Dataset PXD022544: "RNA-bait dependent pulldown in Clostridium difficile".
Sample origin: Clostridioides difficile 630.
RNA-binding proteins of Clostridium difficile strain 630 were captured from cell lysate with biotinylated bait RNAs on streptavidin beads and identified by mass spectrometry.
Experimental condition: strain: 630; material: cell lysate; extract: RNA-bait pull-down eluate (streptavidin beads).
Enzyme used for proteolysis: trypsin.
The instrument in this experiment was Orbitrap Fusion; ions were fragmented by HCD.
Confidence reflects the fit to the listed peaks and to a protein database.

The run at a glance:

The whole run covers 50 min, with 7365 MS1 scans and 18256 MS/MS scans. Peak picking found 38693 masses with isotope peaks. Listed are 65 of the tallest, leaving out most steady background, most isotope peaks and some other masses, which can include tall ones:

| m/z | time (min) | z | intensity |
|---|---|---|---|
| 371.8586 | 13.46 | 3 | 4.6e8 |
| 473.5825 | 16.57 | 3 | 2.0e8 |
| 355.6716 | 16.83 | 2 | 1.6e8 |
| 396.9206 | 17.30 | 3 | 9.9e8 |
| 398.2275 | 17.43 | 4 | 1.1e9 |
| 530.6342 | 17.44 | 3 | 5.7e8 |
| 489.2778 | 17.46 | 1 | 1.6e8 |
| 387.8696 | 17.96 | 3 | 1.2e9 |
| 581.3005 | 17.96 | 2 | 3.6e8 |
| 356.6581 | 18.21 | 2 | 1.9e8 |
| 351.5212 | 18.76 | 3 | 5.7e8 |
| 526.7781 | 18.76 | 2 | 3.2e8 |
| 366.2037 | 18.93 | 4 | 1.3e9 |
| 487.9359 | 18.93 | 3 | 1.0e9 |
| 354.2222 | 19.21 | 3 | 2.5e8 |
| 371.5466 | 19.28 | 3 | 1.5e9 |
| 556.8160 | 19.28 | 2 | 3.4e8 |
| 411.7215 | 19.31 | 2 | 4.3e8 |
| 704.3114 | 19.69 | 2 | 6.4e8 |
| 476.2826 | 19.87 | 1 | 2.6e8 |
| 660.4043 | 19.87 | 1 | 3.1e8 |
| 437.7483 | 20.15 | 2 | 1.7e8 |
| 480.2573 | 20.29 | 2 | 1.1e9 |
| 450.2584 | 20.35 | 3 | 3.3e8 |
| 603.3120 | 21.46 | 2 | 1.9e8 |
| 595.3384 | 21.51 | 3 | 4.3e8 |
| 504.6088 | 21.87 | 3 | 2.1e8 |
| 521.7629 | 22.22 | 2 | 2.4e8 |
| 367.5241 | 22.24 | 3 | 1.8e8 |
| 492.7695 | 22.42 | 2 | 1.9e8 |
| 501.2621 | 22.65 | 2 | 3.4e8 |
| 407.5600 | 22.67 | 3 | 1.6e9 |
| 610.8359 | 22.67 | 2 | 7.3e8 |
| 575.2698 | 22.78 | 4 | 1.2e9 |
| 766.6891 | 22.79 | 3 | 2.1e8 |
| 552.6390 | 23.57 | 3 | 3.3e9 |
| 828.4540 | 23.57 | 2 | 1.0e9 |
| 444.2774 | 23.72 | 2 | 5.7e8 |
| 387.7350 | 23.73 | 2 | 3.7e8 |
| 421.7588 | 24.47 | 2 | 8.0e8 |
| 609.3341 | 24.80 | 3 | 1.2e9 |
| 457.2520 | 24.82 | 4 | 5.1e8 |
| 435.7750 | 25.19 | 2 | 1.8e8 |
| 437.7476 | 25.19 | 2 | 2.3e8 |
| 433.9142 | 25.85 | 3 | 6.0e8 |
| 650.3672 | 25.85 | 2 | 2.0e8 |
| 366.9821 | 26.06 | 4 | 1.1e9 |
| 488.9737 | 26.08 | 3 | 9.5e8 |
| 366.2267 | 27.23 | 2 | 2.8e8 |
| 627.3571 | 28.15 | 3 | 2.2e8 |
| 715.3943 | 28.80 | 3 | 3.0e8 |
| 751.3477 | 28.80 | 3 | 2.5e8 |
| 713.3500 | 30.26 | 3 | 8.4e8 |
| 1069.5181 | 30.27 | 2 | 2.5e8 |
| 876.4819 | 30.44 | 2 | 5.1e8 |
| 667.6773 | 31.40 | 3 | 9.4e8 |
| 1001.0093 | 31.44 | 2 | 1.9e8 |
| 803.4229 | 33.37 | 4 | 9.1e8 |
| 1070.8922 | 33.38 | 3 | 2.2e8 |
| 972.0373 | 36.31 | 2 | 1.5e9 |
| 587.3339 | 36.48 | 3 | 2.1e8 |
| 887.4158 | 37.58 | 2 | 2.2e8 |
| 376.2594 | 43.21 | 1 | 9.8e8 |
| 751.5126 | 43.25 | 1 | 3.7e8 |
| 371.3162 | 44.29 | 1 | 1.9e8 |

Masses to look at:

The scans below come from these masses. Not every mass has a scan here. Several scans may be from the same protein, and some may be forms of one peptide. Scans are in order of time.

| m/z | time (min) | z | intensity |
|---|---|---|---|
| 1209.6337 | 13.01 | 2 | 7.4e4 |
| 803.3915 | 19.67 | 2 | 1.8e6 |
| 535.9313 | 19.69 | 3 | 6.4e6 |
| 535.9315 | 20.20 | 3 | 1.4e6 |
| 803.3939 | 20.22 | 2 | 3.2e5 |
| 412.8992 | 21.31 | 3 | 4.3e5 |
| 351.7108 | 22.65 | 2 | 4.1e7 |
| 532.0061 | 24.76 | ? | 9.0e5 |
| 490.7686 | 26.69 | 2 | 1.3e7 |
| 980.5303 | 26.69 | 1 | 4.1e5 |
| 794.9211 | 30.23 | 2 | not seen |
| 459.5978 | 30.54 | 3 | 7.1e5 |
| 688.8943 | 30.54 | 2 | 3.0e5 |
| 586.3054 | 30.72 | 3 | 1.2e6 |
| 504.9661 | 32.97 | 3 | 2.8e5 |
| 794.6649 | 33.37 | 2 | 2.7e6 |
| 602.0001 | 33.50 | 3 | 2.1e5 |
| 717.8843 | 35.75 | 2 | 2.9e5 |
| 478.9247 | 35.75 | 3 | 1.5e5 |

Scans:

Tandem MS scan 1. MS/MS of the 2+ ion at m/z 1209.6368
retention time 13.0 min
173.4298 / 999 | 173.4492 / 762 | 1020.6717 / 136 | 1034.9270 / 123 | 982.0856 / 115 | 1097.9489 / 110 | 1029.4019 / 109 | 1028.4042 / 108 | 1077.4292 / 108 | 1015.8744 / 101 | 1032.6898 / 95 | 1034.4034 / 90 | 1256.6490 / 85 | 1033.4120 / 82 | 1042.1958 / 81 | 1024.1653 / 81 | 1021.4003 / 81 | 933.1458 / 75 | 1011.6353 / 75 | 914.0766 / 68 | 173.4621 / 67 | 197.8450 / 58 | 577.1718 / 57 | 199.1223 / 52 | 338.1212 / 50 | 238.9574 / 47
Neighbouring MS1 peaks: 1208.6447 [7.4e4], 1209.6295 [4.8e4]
Marked peaks: no ion series assigned
Top candidate: none found

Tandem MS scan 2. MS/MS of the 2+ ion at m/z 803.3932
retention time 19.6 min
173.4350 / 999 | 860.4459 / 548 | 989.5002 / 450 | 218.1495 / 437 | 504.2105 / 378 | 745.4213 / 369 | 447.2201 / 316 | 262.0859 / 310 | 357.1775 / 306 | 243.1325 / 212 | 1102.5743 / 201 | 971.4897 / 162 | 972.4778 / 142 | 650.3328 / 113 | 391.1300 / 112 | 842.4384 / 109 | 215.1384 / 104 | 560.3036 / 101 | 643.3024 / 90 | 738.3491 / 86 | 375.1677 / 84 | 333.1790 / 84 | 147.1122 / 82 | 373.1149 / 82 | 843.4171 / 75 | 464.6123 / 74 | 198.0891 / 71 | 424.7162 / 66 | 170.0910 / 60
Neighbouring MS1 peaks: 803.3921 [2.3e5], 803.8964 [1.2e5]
Marked peaks: 147.11: y1 +K, 218.15: y2 +A, 333.18: y3 +D, 447.22: y4 +N, 560.30: y5 +I, 745.42: y7 +GK, 860.45: y8 +N(+0.98), 989.50: y9 +E, 1102.57: y10 +I, 243.13: b2 +IE, 357.18: b3 +N, 504.21: b4 +M(+15.99), 842.44: y8-H2O, 843.42: y8-NH3, 971.49: y9-H2O, 215.14: a2, 262.09: int. NM(+15.99), 373.11: int. ENM(+15.99)-H2O, 375.17: int. NM(+15.99)I, 391.13: int. ENM(+15.99)
Top candidate: IENM(+15.99)IEN(+0.98)GKINDAK, probability 0.98
From: Glycosyltransferase (CD630_02400, Q18CX6)

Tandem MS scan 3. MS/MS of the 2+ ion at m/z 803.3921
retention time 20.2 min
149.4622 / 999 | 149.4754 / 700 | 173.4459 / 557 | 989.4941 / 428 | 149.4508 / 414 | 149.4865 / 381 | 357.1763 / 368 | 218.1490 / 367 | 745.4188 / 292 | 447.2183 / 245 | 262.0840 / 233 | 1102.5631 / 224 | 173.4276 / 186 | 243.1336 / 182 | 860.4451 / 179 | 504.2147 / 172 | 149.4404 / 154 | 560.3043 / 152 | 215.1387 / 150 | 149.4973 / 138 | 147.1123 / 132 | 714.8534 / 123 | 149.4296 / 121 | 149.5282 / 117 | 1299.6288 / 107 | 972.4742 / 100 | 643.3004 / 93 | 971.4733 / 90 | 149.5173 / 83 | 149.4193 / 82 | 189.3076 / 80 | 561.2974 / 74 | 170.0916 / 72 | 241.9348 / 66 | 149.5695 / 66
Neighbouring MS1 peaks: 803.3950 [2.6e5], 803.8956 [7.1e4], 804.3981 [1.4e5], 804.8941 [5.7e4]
The same precursor as scan 2. Recurring here: scan 2's y1, y2, y4, y5, y7, y8, y9 and y10.
Marked peaks: 147.11: y1 +K, 218.15: y2 +A, 447.22: y4 +ND, 560.30: y5 +I, 745.42: y7 +GK, 860.45: y8 +N(+0.98), 989.49: y9 +E, 1102.56: y10 +I, 243.13: b2 +IE, 357.18: b3 +N, 504.21: b4 +M(+15.99), 971.47: y9-H2O, 215.14: a2, 972.47: y9-H2O isotope
Top candidate: IENM(+15.99)IEN(+0.98)GKINDAK, probability 0.98
From: Glycosyltransferase (CD630_02400, Q18CX6)

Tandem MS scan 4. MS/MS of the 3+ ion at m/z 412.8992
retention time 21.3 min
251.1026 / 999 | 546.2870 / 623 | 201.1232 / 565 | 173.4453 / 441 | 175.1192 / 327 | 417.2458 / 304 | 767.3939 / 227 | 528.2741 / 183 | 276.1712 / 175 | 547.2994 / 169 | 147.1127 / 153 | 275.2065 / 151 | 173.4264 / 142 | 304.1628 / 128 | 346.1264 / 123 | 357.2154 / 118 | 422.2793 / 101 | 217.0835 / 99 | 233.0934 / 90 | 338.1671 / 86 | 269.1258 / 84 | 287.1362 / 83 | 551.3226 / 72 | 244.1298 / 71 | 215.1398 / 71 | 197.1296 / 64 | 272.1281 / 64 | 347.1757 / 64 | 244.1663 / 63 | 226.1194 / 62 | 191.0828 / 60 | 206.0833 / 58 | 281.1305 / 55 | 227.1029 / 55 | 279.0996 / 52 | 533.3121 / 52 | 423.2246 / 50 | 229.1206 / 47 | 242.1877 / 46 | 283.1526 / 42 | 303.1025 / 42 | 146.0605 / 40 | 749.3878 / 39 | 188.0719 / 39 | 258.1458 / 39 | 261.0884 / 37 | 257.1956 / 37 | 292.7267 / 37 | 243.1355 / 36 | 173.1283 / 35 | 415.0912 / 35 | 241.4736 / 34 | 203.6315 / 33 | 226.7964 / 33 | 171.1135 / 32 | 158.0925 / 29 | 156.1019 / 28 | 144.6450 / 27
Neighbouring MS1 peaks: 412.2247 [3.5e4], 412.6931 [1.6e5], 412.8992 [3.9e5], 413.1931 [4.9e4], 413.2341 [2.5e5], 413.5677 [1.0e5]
Marked peaks: 147.11: y1 +K, 275.21: y2 +K, 422.28: y3 +F, 551.32: y4 +E, 767.39: y6 +SE, 242.19: b2 +LK, 357.22: b3 +D, 533.31: y4-H2O, 749.39: y6-H2O
Top candidate: LKDISEEFKK, probability 0.90
From: Transcriptional regulator, GntR family (CD630_35650, Q181G5)

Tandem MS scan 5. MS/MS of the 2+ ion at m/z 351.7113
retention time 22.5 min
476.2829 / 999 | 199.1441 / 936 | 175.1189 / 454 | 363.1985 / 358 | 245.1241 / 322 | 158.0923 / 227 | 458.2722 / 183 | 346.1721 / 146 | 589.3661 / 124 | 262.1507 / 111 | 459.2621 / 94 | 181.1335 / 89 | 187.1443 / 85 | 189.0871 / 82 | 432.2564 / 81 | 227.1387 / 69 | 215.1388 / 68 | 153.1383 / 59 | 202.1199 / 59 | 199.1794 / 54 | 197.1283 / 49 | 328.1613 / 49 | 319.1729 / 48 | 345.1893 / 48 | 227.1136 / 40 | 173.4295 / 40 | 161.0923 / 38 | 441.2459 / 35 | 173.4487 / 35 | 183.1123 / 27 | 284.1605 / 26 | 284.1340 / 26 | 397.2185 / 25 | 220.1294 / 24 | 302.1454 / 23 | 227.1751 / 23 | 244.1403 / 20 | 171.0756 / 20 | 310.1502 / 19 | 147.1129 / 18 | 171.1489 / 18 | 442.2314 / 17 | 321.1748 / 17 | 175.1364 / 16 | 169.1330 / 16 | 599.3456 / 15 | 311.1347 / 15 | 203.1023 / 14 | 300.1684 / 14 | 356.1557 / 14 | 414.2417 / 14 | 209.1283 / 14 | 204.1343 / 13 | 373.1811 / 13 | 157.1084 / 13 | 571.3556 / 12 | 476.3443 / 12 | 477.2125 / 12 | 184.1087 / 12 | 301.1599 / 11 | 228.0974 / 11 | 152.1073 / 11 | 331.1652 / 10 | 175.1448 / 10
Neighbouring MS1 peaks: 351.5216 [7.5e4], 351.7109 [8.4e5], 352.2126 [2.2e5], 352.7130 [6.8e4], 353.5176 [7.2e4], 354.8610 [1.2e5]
Marked peaks: no ion series assigned
Top candidate: not identified

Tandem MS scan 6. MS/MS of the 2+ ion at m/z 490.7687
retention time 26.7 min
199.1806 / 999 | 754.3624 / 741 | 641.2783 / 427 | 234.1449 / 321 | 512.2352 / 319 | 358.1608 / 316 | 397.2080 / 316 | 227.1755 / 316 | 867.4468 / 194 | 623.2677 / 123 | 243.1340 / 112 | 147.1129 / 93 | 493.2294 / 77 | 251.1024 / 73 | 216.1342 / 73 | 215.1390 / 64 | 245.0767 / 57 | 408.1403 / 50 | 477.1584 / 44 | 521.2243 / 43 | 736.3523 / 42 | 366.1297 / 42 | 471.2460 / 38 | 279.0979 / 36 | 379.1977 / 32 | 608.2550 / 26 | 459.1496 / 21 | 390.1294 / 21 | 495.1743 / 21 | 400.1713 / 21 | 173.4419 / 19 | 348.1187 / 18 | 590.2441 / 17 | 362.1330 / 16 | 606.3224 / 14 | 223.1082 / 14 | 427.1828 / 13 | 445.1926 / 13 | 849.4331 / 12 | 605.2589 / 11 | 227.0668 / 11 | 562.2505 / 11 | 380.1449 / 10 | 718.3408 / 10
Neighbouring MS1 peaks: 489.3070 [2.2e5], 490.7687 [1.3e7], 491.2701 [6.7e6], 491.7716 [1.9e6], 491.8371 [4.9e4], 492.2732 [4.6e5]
Marked peaks: 147.11: y1 +K, 234.14: y2 +S, 397.21: y3 +Y, 512.24: y4 +D, 641.28: y5 +E, 754.36: y6 +I, 867.45: y7 +L, 227.18: b2 +LL, 216.13: y2-H2O, 379.20: y3-H2O, 623.27: y5-H2O, 736.35: y6-H2O, 849.43: y7-H2O, 199.18: a2, 215.14: int. IE-CO, 223.11: int. YS-CO, 227.07: int. ED-H2O, 243.13: int. IE, 245.08: int. ED, 251.10: int. YS, 279.10: int. DY, 348.12: int. DYS-H2O, 358.16: int. IED, 366.13: int. DYS, 390.13: int. EDY-H2O, 408.14: int. EDY, 471.25: int. LIED, 495.17: int. EDYS, 521.22: int. IEDY
Top candidate: LLIEDYSK, probability 0.99
From: Glycosyltransferase (CD630_02400, Q18CX6)

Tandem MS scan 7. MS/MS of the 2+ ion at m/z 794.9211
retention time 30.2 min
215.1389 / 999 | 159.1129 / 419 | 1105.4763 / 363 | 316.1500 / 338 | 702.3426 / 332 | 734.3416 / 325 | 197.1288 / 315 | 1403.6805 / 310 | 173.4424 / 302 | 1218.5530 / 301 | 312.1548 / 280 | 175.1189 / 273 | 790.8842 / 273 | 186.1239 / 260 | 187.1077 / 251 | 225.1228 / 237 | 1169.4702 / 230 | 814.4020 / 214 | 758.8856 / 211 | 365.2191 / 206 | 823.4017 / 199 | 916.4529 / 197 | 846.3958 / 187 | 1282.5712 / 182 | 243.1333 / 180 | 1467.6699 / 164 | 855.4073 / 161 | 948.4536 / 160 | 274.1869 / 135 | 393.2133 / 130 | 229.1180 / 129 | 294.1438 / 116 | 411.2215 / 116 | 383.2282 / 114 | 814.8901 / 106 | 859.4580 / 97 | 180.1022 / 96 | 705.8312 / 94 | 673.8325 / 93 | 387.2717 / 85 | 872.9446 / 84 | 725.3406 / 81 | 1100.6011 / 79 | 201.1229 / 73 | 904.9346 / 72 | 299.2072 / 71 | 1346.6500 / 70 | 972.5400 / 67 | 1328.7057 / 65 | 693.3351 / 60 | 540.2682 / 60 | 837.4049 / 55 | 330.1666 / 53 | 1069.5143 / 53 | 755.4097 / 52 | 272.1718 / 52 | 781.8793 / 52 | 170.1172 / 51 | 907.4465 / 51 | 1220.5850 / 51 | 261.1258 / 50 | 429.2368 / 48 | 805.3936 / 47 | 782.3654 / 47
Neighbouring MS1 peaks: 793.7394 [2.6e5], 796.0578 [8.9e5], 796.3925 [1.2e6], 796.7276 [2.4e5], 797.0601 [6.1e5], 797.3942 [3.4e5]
Marked peaks: 175.12: y1 +R, 859.46: y8, 972.54: y9 +L, 1100.60: y10 +Q, 1328.71: y12 +EV, 261.13: b2 +LM(+15.99), 197.13: b2-CH4SO
Top candidate: LM(+15.99)EVQLAEQLGVSR, probability 0.90
From: Transcriptional regulator, GntR family (CD630_35650, Q181G5)

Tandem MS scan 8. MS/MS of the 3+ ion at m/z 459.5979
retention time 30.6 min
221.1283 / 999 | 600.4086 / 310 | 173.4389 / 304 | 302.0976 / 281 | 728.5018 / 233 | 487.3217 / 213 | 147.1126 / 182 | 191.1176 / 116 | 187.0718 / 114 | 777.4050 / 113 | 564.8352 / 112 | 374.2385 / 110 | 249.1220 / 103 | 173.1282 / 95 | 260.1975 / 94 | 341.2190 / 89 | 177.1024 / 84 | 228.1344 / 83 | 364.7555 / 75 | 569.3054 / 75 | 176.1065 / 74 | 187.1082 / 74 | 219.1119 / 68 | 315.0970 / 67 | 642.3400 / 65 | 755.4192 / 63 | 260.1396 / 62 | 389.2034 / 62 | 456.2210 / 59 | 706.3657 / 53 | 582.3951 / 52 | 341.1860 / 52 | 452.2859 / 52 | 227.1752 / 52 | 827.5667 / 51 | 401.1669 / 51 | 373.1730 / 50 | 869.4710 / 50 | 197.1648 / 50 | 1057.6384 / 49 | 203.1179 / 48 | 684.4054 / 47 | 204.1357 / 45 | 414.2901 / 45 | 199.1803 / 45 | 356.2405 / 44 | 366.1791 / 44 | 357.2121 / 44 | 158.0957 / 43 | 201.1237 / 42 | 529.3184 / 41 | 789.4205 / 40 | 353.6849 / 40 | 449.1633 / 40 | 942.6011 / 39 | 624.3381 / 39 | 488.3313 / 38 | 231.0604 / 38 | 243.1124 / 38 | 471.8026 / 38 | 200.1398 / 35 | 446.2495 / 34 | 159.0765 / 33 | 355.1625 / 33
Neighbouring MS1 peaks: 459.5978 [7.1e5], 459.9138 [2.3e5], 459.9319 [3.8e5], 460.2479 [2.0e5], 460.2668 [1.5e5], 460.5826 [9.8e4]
Marked peaks: 147.11: y1 +K, 260.20: y2 +I, 374.24: y3 +N, 487.32: y4 +L, 600.41: y5 +I, 728.50: y6 +K, 364.76: y6 2+, 827.57: y7 +V, 414.29: y7 2+, 942.60: y8 +D, 471.80: y8 2+, 1057.64: y9 +D, 529.32: y9 2+, 564.84: y10 2+ +A, 249.12: b2 +TF, 357.21: y3-NH3, 356.24: y6-NH3 2+, 221.13: a2, 159.08: int. AD-CO, 187.07: int. AD, 191.12: int. FA-CO, 199.18: int. IL-CO, 200.14: int. LN-CO, 219.11: int. FA, 227.18: int. IL, 228.13: int. LN, 231.06: int. DD, 302.10: int. ADD, 341.22: int. ILN, 401.17: int. ADDV
Top candidate: TFADDVKILNIK, probability 0.99
From: Glycosyltransferase (CD630_02400, Q18CX6)

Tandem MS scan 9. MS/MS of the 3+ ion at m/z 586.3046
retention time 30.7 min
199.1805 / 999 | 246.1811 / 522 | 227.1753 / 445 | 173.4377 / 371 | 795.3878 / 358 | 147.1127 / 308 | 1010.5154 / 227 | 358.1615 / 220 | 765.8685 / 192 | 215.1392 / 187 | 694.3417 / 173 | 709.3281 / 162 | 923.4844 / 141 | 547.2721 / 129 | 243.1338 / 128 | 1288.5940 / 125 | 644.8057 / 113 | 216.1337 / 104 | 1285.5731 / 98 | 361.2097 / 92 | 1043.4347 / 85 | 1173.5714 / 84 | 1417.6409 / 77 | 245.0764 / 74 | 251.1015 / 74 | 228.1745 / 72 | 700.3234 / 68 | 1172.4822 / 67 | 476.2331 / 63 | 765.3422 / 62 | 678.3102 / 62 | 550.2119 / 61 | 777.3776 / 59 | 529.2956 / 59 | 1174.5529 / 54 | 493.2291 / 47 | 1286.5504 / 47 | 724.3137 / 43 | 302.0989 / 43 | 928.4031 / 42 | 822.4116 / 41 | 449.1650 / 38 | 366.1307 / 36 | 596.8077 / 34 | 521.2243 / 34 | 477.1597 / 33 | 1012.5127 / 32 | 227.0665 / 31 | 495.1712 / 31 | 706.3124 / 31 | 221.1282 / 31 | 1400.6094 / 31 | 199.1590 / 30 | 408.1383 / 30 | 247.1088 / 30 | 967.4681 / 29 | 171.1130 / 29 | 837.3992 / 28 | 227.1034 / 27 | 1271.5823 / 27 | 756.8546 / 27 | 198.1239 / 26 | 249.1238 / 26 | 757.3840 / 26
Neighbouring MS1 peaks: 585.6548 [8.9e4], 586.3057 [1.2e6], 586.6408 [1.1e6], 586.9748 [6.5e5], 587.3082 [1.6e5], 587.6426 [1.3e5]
Relative to scan 6, the neutral mass is about 776.37 Da heavier. Recurring here: that scan's b2 and y1. Moved by the same mass: scan 6's y2 to 1010.52 (y9 here), y3 to 1173.57 (y10 here), y4 to 1288.59 (y11 here), y5 to 1417.64 (y12 here).
Marked peaks: 147.11: y1 +K, 246.18: y2 +V, 361.21: y3 +D, 476.23: y4 +D, 547.27: y5 +A, 694.34: y6 +F, 795.39: y7 +T, 923.48: y8 +K, 1010.52: y9 +S, 1173.57: y10 +Y, 1288.59: y11 +D, 644.81: y11 2+, 1417.64: y12 +E, 709.33: y12 2+, 765.87: y13 2+ +I, 822.41: y14 2+ +L, 227.18: b2 +LL, 777.38: y7-H2O, 1271.58: y11-NH3, 1400.61: y12-NH3, 700.32: y12-H2O 2+, 199.18: a2, 198.12: int. SK-H2O, 215.14: int. IE-CO, 216.13: int. SK, 221.13: int. TF-CO, 227.07: int. ED-H2O, 243.13: int. IE, 245.08: int. ED, 249.12: int. TF, 251.10: int. YS, 302.10: int. ADD, 358.16: int. IED, 366.13: int. DYS, 408.14: int. EDY, 449.17: int. FADD, 495.17: int. EDYS, 521.22: int. IEDY
Top candidate: LLIEDYSKTFADDVK, probability 0.99
From: Glycosyltransferase (CD630_02400, Q18CX6)

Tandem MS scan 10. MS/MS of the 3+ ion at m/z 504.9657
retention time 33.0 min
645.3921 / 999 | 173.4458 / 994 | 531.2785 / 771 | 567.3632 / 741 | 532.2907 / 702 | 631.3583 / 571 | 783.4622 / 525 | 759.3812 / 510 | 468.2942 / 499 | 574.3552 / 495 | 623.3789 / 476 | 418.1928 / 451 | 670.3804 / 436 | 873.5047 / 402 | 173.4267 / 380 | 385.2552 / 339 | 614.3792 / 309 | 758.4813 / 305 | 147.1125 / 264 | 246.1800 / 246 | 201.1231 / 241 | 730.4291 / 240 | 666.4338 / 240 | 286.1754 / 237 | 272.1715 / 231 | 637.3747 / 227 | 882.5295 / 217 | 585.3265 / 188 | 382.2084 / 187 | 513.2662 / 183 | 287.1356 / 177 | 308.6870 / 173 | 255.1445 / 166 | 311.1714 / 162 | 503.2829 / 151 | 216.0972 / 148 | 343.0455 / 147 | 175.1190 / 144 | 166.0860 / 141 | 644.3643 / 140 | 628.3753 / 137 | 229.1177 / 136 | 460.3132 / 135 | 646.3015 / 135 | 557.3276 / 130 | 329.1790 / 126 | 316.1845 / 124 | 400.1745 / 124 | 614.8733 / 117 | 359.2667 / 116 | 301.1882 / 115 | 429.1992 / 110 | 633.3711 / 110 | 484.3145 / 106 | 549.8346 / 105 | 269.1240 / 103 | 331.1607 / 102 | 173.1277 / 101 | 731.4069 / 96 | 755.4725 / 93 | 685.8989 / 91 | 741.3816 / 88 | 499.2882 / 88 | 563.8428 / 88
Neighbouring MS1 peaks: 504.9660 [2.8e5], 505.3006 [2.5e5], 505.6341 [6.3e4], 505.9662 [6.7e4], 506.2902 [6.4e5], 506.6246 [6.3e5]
Marked peaks: 175.12: y1 +R, 272.17: y2 +P, 385.26: y3 +L, 532.29: y4 +M(+15.99), 631.36: y5 +V, 316.18: y5 2+, 730.43: y6 +V, 484.31: b4, 670.38: b6 +EG, 783.46: b7 +L, 882.53: b8 +V, 255.14: y2-NH3, 468.29: y4-CH4SO, 567.36: y5-CH4SO, 666.43: y6-CH4SO, 499.29: precursor-NH3 3+, 429.20: int. ELEG
Top candidate: KLELEGLVVM(+15.99)LPR, probability 0.99
From: Transcriptional regulator, GntR family (CD630_35650, Q181G5)

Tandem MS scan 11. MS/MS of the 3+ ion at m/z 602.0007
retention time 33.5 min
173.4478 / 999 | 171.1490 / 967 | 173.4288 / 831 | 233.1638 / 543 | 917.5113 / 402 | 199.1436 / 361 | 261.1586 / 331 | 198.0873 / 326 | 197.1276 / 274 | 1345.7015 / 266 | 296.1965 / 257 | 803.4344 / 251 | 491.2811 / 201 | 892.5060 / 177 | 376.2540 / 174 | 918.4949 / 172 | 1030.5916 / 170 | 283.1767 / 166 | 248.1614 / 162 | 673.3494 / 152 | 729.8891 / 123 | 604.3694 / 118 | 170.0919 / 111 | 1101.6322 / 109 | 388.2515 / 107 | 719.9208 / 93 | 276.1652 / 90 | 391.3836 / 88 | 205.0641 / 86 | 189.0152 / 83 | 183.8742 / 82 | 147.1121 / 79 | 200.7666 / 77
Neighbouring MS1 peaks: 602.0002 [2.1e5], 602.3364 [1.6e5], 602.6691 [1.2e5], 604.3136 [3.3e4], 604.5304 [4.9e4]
Marked peaks: 147.11: y1 +K, 248.16: y2 +T, 376.25: y3 +K, 491.28: y4 +D, 604.37: y5 +I, 917.51: y8 +NQA, 1030.59: y9 +L, 1101.63: y10 +A, 1345.70: y12 +ED, 673.35: y12 2+, 729.89: y13 2+ +L, 803.43: y14 2+ +F, 199.14: b2 +VV, 171.15: a2, 233.16: int. FL-CO, 261.16: int. FL
Top candidate: VVFLEDALNQAIDKTK, probability 0.99
From: Arginine--tRNA ligase (argS, Q189Q7)

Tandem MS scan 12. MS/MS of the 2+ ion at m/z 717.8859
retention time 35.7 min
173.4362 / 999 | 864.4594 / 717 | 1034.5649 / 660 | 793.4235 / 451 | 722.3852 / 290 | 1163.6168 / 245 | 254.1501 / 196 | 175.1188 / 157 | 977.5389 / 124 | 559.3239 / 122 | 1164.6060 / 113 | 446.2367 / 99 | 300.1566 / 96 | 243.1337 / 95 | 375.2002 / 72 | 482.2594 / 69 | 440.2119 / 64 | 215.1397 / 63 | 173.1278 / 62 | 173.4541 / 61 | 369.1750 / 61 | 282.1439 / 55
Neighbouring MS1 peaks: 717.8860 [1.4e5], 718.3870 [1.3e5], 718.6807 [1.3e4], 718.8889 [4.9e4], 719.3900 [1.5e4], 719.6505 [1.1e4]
Marked peaks: 175.12: y1 +R, 375.20: y3 +AE, 446.24: y4 +A, 559.32: y5 +L, 722.39: y6 +Y, 793.42: y7 +A, 864.46: y8 +A, 977.54: y9 +L, 1034.56: y10 +G, 1163.62: y11 +E, 254.15: b3-H2O, 440.21: b5-H2O, 215.14: int. LE-CO, 243.13: int. LE, 282.14: int. LEG-H2O, 300.16: int. LEG
Top candidate: ASLEGLAAYLAAER, probability 0.99
From: Transcriptional regulator, GntR family (CD630_35650, Q181G5)

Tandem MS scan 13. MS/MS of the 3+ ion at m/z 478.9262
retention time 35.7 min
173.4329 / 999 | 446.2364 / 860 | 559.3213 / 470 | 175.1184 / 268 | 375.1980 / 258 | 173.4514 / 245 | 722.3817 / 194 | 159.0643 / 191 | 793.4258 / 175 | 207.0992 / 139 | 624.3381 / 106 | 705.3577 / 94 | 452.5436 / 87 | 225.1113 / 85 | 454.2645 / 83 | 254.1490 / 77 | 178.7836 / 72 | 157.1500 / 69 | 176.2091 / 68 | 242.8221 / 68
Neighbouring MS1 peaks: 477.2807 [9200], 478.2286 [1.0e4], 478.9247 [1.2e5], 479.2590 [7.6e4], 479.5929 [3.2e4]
Same neutral mass as scan 12, in a different charge state and at about the same time. Recurring here: scan 12's y1, y3, y4, y5, y6 and y7.
Marked peaks: 175.12: y1 +R, 375.20: y3 +AE, 446.24: y4 +A, 559.32: y5 +L, 722.38: y6 +Y, 793.43: y7 +A, 705.36: y6-NH3, 254.15: b3-H2O, 624.34: b7-H2O
Top candidate: ASLEGLAAYLAAER, probability 0.90
From: Transcriptional regulator, GntR family (CD630_35650, Q181G5)

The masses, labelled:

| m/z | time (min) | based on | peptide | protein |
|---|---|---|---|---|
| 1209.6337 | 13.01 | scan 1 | unknown | - |
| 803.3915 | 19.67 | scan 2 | IENM(+15.99)IEN(+0.98)GKINDAK | Glycosyltransferase (Q18CX6) |
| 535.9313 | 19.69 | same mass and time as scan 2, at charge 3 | IENM(+15.99)IEN(+0.98)GKINDAK | Glycosyltransferase (Q18CX6) |
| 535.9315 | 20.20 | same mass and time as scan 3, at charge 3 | IENM(+15.99)IEN(+0.98)GKINDAK | Glycosyltransferase (Q18CX6) |
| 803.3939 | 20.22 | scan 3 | IENM(+15.99)IEN(+0.98)GKINDAK | Glycosyltransferase (Q18CX6) |
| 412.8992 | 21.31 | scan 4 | LKDISEEFKK | Transcriptional regulator, GntR family (Q181G5) |
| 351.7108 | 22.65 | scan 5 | unknown | - |
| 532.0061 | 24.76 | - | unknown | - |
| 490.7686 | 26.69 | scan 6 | LLIEDYSK | Glycosyltransferase (Q18CX6) |
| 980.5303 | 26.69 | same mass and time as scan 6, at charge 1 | LLIEDYSK | Glycosyltransferase (Q18CX6) |
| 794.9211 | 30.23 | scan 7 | LM(+15.99)EVQLAEQLGVSR | Transcriptional regulator, GntR family (Q181G5) |
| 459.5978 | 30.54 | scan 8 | TFADDVKILNIK | Glycosyltransferase (Q18CX6) |
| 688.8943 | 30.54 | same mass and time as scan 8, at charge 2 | TFADDVKILNIK | Glycosyltransferase (Q18CX6) |
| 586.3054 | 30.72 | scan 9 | LLIEDYSKTFADDVK | Glycosyltransferase (Q18CX6) |
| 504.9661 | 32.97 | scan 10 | KLELEGLVVM(+15.99)LPR | Transcriptional regulator, GntR family (Q181G5) |
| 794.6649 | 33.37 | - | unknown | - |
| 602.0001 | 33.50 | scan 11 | VVFLEDALNQAIDKTK | argS |
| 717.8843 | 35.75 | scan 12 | ASLEGLAAYLAAER | Transcriptional regulator, GntR family (Q181G5) |
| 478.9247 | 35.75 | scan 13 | ASLEGLAAYLAAER | Transcriptional regulator, GntR family (Q181G5) |

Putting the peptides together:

- Scans 2, 3, 6, 8 and 9: 4 peptides of Glycosyltransferase (CD630_02400, Q18CX6). These scans cover residues 639-672 of its 713 residues.
- Scans 4, 7, 10, 12 and 13: 4 peptides of Transcriptional regulator, GntR family (CD630_35650, Q181G5). These scans cover residues 30-43, 52-64, 85-98 and 107-116 of its 218 residues.